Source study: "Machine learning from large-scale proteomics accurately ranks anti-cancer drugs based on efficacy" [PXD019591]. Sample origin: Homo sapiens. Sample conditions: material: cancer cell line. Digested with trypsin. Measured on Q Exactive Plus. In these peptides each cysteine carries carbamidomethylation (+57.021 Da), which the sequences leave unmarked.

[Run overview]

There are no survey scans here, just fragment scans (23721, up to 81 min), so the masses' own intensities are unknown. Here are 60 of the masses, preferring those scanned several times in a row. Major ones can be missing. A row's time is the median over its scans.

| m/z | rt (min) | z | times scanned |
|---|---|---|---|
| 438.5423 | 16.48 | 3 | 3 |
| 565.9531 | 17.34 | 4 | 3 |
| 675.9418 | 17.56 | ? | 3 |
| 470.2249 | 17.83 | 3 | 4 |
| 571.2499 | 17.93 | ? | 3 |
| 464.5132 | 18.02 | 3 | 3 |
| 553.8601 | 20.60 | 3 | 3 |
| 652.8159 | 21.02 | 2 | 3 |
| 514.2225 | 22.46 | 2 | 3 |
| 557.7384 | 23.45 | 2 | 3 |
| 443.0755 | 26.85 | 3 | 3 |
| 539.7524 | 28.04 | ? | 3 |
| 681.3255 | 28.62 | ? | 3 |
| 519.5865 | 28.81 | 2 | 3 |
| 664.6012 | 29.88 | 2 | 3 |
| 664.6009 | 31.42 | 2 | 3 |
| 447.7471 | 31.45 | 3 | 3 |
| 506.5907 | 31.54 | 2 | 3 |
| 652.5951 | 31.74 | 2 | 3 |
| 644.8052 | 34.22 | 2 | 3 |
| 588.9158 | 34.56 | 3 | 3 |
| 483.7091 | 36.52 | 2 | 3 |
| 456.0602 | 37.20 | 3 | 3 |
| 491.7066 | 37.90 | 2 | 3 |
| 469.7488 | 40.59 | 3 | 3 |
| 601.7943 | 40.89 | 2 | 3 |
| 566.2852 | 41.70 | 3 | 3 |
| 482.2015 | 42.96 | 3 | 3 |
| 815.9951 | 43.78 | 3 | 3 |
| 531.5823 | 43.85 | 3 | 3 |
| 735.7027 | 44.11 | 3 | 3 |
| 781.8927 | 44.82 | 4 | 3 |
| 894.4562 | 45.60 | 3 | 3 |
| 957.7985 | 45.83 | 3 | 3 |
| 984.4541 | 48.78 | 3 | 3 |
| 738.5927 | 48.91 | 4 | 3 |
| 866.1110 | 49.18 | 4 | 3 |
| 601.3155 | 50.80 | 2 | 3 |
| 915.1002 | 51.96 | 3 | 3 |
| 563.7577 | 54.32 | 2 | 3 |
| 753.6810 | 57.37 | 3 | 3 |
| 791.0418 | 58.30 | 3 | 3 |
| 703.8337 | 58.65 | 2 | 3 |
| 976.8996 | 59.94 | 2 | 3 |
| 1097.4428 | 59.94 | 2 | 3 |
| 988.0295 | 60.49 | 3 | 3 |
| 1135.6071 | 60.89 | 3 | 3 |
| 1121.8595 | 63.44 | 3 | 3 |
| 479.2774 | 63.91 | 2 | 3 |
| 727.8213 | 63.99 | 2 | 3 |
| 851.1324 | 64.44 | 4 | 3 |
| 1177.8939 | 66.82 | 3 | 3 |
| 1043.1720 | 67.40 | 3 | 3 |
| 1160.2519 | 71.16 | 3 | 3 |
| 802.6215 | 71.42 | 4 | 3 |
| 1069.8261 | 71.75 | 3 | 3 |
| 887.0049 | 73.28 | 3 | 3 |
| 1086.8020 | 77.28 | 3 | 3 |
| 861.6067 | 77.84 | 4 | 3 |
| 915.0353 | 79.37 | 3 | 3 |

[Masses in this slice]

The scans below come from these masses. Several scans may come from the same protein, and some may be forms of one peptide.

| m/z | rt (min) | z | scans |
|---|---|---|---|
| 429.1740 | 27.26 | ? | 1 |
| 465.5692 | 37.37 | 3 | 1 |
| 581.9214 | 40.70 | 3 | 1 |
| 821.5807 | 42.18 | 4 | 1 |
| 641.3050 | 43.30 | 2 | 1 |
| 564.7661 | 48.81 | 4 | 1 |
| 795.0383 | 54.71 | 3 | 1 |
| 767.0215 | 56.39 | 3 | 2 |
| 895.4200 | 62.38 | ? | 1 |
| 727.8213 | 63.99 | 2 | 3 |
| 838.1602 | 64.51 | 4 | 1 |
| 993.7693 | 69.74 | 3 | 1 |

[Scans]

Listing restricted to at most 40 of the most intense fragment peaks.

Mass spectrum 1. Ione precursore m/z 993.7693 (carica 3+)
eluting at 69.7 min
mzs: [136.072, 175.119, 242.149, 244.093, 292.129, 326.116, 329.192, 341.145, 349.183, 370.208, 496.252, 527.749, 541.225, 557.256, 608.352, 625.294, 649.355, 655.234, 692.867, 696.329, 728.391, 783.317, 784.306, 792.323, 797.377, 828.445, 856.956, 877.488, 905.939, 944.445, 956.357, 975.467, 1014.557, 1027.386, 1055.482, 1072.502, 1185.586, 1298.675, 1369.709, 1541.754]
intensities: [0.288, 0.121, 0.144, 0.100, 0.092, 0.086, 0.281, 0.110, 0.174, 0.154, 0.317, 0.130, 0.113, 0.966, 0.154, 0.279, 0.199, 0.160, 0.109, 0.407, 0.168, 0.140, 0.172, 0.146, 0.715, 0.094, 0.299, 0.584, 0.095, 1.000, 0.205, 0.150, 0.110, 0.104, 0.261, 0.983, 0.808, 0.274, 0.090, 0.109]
Fragment annotation: 175.119 y1 | 349.183 y3 | 496.252 y4 | 625.294 y5 | 696.329 y6 | 797.377 y7 | 944.445 y8 | 1072.502 y9 | 1185.586 y10 | 1298.675 y11 | 1369.709 y12 | 1541.754 y14 | 655.234 b5 | 1055.482 y9-NH3 | 527.749 y9-H2O²⁺ | 557.256 b5-H3PO4 | 792.323 b15-H3PO4²⁺ | 242.149 internal-LQ | 244.093 internal-EN | 341.145 internal-PEN | 541.225 internal-PENAE
Assignment: KS(+79.97)PMMPENAENEGDALLQFTAEFSSR
Conf.: 0.99
Could also be: -
Protein: FAS-associated factor 1 (FAF1, Q9UNN5)

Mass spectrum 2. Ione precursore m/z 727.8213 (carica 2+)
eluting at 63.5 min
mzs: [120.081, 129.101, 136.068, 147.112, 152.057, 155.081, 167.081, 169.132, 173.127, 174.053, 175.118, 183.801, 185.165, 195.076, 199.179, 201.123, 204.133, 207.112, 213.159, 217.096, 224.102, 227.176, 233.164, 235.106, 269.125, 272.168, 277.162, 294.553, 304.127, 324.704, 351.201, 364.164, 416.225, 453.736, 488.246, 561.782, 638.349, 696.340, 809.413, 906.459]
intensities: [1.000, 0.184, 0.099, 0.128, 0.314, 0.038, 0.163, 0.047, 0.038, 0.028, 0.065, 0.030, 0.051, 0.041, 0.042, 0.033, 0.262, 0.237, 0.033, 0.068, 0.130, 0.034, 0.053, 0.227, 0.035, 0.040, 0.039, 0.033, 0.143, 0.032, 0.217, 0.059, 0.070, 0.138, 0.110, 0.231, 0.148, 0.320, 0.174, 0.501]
Fragment annotation: 147.112 y1 | 204.133 y2 | 351.201 y3 | 638.349 y6 | 809.413 y8 | 906.459 y9 | 453.736 y9²⁺ | 235.106 b2 | 129.101 y1-H2O | 488.246 y10-H3PO4²⁺ | 561.782 y11-H3PO4²⁺ | 217.096 b2-H2O | 364.164 b3-H2O | 207.112 a2 | 155.081 internal-PG | 173.127 internal-SL-CO | 201.123 internal-SL | 269.125 internal-PGN | 120.081 immonium F
Assignment: FSFS(+79.97)PGNSSLFGK
Conf.: 0.99
Could also be: -
Protein: Nuclear pore complex protein Nup50 (NUP50, Q9UKX7)

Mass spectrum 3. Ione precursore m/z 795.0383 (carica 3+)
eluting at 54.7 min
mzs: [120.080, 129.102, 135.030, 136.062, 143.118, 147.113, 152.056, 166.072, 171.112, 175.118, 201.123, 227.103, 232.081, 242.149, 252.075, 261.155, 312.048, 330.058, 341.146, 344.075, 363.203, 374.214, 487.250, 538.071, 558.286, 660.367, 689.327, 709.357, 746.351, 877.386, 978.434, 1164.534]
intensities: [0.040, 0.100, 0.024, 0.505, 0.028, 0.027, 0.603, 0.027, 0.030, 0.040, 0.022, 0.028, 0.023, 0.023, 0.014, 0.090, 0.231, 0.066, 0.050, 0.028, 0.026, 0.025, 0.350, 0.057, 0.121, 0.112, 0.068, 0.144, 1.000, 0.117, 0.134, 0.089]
Fragment annotation: 147.113 y1 | 261.155 y2 | 487.250 y4 | 558.286 y5 | 689.327 y6 | 877.386 y8 | 978.434 y9 | 1164.534 b11 | 129.102 y1-H2O | 232.081 b4-NH3²⁺ | 341.146 internal-PEN
Assignment: KSS(+79.97)PGTQDLLGIQTGMMAPENK
Conf.: 0.60
Could also be: KS(+79.97)SPGTQDLLGIQTGMMAPENK (confidence 0.20); KSSPGT(+79.97)QDLLGIQTGMMAPENK (confidence 0.05)
Protein: Centrosomal protein of 170 kDa (CEP170, Q5SW79)

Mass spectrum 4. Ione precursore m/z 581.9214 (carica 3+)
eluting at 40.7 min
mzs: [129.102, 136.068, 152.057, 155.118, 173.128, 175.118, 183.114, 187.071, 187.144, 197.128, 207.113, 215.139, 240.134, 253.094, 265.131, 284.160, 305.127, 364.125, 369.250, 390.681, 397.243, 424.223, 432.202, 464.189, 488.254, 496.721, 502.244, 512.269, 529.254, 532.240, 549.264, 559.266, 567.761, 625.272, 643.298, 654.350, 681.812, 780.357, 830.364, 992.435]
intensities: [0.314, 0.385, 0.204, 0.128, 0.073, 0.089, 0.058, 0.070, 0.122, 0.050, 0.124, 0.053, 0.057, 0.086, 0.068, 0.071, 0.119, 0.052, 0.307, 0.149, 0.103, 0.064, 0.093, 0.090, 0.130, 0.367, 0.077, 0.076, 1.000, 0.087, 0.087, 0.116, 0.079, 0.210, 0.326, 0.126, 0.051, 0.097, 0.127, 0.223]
Fragment annotation: 175.118 y1 | 432.202 y3 | 529.254 y4 | 265.131 y4²⁺ | 643.298 y5 | 780.357 y6 | 390.681 y6²⁺ | 992.435 y8 | 496.721 y8²⁺ | 532.240 y9²⁺ | 567.761 y10²⁺ | 625.272 y11²⁺ | 681.812 y12²⁺ | 183.114 b2-H3PO4 | 284.160 b3-H3PO4 | 364.125 b3-H2O | 397.243 b4-H3PO4 | 512.269 b5-H3PO4 | 654.350 b7-H3PO4 | 502.244 b10-H3PO4²⁺ | 559.266 b11-H3PO4²⁺ | 253.094 a2 | 549.264 p-H3PO4³⁺ | 187.071 internal-DA | 187.144 internal-LT-CO | 197.128 internal-LT-H2O | 215.139 internal-LT | 240.134 internal-AAP | 464.189 internal-PDHN
Assignment: S(+79.97)LTLDAAPDHNPPCR
Conf.: 0.98
Could also be: -
Protein: Next to BRCA1 gene 1 protein (NBR1, Q14596)

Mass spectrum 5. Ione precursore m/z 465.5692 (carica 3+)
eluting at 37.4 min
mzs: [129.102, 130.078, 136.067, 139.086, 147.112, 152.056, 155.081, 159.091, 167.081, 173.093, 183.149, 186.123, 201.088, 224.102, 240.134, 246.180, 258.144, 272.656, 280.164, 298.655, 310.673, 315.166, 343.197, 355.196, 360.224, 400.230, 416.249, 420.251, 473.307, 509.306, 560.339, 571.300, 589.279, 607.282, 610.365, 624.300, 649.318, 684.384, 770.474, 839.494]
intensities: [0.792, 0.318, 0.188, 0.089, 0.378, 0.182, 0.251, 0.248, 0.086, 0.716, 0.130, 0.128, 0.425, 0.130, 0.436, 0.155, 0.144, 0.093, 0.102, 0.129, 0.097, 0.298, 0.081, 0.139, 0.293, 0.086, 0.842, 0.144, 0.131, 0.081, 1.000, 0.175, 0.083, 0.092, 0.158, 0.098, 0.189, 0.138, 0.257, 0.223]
Fragment annotation: 147.112 y1 | 246.180 y2 | 360.224 y3 | 473.307 y4 | 560.339 y5 | 770.474 y7 | 201.088 b2 | 129.102 y1-H2O | 343.197 y3-NH3 | 839.494 y8-H3PO4 | 420.251 y8-H3PO4²⁺ | 624.300 b6-H3PO4 | 173.093 a2 | 240.134 internal-EK-H2O | 258.144 internal-EK | 315.166 internal-SIN
Assignment: AEEKS(+79.97)PISINVK
Conf.: 0.99
Could also be: -
Protein: Cyclin-L1 (CCNL1, Q9UK58)

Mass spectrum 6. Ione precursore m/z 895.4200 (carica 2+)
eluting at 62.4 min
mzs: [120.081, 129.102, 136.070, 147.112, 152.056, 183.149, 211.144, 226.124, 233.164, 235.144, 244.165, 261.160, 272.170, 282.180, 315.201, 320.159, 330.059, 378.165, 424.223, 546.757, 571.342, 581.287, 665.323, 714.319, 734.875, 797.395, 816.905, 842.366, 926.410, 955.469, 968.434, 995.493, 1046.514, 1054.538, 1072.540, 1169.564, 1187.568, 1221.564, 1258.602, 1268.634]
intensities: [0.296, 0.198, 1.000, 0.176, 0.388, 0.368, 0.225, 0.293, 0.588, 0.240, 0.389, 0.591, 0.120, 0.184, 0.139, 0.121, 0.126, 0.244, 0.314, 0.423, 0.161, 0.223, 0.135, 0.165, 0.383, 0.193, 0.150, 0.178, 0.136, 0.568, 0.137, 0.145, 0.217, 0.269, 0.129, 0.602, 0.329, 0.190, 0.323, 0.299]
Fragment annotation: 147.112 y1 | 244.165 y2 | 315.201 y3 | 261.160 b2 | 424.223 b3 | 129.102 y1-H2O | 955.469 y9-H3PO4 | 1054.538 y10-H3PO4 | 1169.564 y11-H3PO4 | 1268.634 y12-H3PO4 | 233.164 a2 | 378.165 internal-YVD | 120.081 immonium F
Assignment: FIYVDVIS(+79.97)EEEAAPK
Conf.: 0.99
Could also be: -
Protein: SAM domain-containing protein SAMSN-1 (SAMSN1, Q9NSI8)

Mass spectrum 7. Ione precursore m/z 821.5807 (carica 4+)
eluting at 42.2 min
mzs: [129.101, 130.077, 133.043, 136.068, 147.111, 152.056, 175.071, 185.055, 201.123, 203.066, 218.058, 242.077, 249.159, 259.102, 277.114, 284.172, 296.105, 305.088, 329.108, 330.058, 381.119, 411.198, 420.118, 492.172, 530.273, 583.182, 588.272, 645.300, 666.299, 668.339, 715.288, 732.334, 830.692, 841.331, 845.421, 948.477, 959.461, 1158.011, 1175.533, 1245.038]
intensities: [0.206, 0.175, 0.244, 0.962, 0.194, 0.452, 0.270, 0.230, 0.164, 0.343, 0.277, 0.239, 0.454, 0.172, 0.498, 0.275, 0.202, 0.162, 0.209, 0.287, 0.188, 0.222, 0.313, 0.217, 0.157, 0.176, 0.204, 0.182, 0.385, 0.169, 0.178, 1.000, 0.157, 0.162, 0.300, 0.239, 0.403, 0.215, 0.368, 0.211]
Fragment annotation: 147.111 y1 | 284.172 y2 | 530.273 y4 | 645.300 y5 | 732.334 y6 | 845.421 y7 | 959.461 y8 | 1175.533 y10 | 588.272 y10²⁺ | 203.066 b2 | 420.118 b4 | 583.182 b5 | 129.101 y1-H2O | 668.339 y6-CH4SO | 185.055 b2-H2O | 242.077 b3-H2O | 175.071 a2 | 201.123 internal-LS | 218.058 internal-GC | 259.102 internal-SGN | 381.119 internal-GCY | 133.043 immonium C(cam)
Assignment: DSGCYIS(+79.97)SGNSDNGKEDLESENLSDM(+15.99)VHK
Conf.: 0.30
Could also be: DSGCYISS(+79.97)GNSDNGKEDLESENLSDM(+15.99)VHK (confidence 0.30); DSGCYISSGNS(+79.97)DNGKEDLESENLSDM(+15.99)VHK (confidence 0.25)
Protein: SAM domain-containing protein SAMSN-1 (SAMSN1, Q9NSI8)

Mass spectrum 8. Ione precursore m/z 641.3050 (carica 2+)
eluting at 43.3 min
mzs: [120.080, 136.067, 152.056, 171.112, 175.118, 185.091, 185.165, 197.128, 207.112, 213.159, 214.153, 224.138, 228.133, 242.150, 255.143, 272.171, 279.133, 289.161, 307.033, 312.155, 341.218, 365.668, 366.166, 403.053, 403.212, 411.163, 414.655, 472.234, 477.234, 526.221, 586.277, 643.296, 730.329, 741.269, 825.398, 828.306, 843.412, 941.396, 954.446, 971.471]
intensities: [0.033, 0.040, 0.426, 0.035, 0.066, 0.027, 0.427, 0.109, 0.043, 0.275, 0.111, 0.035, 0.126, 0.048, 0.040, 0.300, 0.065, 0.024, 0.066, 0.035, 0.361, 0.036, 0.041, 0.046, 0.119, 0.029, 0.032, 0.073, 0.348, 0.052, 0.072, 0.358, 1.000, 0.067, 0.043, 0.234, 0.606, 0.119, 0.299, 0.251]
Fragment annotation: 175.118 y1 | 272.171 y2 | 403.212 y3 | 741.269 y6 | 828.306 y7 | 414.655 y7²⁺ | 941.396 y8 | 213.159 b2 | 341.218 b3 | 255.143 y2-NH3 | 472.234 y4-H3PO4 | 586.277 y5-H3PO4 | 643.296 y6-H3PO4 | 730.329 y7-H3PO4 | 365.668 y7-H3PO4²⁺ | 843.412 y8-H3PO4 | 971.471 y9-H3PO4 | 526.221 y9-H2O²⁺ | 185.165 a2 | 214.153 internal-QI-CO | 228.133 internal-VQ | 242.150 internal-QI
Assignment: IVQISGNS(+79.97)MPR
Conf.: 0.99
Could also be: -
Protein: SAFB-like transcription modulator (SLTM, Q9NWH9)

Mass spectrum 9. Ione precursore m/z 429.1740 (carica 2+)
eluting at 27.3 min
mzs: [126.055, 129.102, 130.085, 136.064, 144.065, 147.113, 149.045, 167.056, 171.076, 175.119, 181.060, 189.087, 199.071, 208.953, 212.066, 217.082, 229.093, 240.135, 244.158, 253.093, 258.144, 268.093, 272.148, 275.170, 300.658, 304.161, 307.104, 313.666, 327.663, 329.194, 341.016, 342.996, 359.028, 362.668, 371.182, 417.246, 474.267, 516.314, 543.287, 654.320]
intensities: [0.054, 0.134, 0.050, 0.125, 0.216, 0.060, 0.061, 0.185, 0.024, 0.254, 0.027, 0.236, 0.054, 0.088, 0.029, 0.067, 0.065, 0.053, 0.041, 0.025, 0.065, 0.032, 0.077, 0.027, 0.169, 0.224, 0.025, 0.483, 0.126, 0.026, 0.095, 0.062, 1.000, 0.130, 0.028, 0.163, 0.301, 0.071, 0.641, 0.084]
Fragment annotation: 175.119 y1 | 304.161 y2 | 417.246 y3 | 474.267 y4 | 217.082 b2 | 543.287 y5-H3PO4 | 272.148 y5-H3PO4²⁺ | 199.071 b2-H2O | 189.087 a2
Assignment: DTS(+79.97)GLER
Conf.: 0.90
Could also be: -
Protein: Pinin (PNN, Q9H307)

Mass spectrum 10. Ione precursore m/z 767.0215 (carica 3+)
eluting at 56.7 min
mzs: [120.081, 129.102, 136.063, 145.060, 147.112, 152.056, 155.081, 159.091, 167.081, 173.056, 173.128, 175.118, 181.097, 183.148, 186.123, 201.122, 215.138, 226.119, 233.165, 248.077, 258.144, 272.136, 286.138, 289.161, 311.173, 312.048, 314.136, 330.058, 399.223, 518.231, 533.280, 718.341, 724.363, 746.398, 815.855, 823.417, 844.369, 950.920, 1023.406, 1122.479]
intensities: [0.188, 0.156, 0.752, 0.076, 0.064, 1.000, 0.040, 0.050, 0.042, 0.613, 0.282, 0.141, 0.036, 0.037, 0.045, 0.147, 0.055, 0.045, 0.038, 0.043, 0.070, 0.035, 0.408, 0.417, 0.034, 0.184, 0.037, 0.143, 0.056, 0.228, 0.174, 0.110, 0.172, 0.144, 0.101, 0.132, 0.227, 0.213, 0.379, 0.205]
Fragment annotation: 175.118 y1 | 289.161 y2 | 518.231 y4 | 1023.406 y8 | 1122.479 y9 | 815.855 y13²⁺ | 844.369 y14²⁺ | 950.920 y16²⁺ | 173.056 b1 | 286.138 b2 | 399.223 b3 | 272.136 y2-NH3 | 145.060 a1 | 258.144 a2 | 120.081 immonium F
Assignment: (+43.01)-EIINVGHSFHVNFEDNDNR
Conf.: 0.90
Could also be: -
Protein: Carbonic anhydrase 1 (CA1, P00915)

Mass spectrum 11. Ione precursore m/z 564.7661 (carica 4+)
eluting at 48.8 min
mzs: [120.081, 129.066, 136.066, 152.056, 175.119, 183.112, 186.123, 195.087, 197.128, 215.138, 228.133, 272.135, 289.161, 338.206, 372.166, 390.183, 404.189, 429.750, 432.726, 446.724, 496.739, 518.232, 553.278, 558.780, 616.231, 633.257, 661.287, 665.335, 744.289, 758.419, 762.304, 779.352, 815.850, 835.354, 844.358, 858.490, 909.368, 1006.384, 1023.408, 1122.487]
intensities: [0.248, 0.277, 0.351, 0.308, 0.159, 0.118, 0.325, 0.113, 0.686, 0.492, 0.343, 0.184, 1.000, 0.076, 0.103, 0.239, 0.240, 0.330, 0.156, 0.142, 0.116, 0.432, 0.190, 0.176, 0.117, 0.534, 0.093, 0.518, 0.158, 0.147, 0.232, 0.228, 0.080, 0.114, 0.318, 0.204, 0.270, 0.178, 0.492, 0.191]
Against scan 10, the neutral mass is about 43.01 Da lighter. The peaks in common include that scan's y1, y2, y4, y8, y9, y13²⁺ and y14²⁺.
Fragment annotation: 175.119 y1 | 289.161 y2 | 404.189 y3 | 518.232 y4 | 633.257 y5 | 762.304 y6 | 909.368 y7 | 1023.408 y8 | 1122.487 y9 | 815.850 y13²⁺ | 844.358 y14²⁺ | 272.135 y2-NH3 | 616.231 y5-NH3 | 744.289 y6-H2O | 1006.384 y8-NH3 | 835.354 y14-H2O²⁺ | 338.206 b3-H2O | 558.780 b10-H2O²⁺ | 665.335 b12-H2O²⁺ | 215.138 a2 | 195.087 internal-GH | 228.133 internal-IN | 372.166 internal-HSF | 120.081 immonium F
Assignment: EIINVGHSFHVNFEDNDNR
Conf.: 0.99
Could also be: -
Protein: Carbonic anhydrase 1 (CA1, P00915)

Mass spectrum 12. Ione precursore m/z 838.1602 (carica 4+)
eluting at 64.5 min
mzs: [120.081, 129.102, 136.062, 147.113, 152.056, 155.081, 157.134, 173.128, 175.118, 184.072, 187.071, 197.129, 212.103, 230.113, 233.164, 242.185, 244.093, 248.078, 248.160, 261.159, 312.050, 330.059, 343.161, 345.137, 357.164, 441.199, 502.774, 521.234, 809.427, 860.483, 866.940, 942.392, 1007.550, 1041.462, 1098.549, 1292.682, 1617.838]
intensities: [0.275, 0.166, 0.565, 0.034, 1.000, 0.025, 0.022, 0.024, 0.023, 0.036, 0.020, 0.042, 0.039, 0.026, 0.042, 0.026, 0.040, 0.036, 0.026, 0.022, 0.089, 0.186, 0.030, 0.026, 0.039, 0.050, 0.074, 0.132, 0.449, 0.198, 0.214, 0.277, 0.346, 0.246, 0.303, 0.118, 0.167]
Fragment annotation: 147.113 y1 | 860.483 y8 | 1007.550 y9 | 1292.682 y12 | 1617.838 y15 | 809.427 y15²⁺ | 866.940 y16²⁺ | 1098.549 y20²⁺ | 942.392 b9 | 1041.462 b10 | 521.234 b10²⁺ | 129.102 y1-H2O | 187.071 internal-DA | 197.129 internal-PV | 212.103 internal-TQ-H2O | 230.113 internal-TQ | 233.164 internal-LF-CO | 242.185 internal-LK | 244.093 internal-QD | 261.159 internal-LF | 441.199 internal-DPVE | 120.081 immonium F
Assignment: KSS(+79.97)TGSISNVLFSTQDPVEDAVFGEATNLKK
Conf.: 0.25
Could also be: KS(+79.97)STGSISNVLFSTQDPVEDAVFGEATNLKK (confidence 0.20); KSSTGS(+79.97)ISNVLFSTQDPVEDAVFGEATNLKK (confidence 0.20); KSSTGSIS(+79.97)NVLFSTQDPVEDAVFGEATNLKK (confidence 0.10)
Protein: DENN domain-containing protein 4C (DENND4C, Q5VZ89), if the peptide is right

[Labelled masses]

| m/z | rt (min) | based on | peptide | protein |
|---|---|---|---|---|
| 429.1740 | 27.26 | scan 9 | DTS(+79.97)GLER | PNN |
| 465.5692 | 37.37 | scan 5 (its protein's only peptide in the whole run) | AEEKS(+79.97)PISINVK | CCNL1 (rests on one peptide) |
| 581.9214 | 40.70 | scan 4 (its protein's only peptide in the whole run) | S(+79.97)LTLDAAPDHNPPCR | NBR1 (rests on one peptide) |
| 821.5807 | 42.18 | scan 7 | DSGCYIS(+79.97)SGNSDNGKEDLESENLSDM(+15.99)VHK (site uncertain) | SAMSN1 |
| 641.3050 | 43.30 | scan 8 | IVQISGNS(+79.97)MPR | SLTM |
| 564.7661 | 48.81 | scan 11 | EIINVGHSFHVNFEDNDNR | CA1 |
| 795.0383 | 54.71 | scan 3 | KSS(+79.97)PGTQDLLGIQTGMMAPENK (site uncertain) | CEP170 |
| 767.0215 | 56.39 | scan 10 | (+43.01)-EIINVGHSFHVNFEDNDNR | CA1 |
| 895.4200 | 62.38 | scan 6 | FIYVDVIS(+79.97)EEEAAPK | SAMSN1 |
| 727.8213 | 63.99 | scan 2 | FSFS(+79.97)PGNSSLFGK | NUP50 |
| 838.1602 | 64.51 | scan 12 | KSS(+79.97)TGSISNVLFSTQDPVEDAVFGEATNLKK (only a guess) | DENND4C, if the peptide is right |
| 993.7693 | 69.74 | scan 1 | KS(+79.97)PMMPENAENEGDALLQFTAEFSSR | FAF1 |

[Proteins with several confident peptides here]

- Scans 6 and 7: 2 peptides of SAM domain-containing protein SAMSN-1 (SAMSN1, Q9NSI8). These scans cover residues 216-230 and 337-365 of its 373 residues.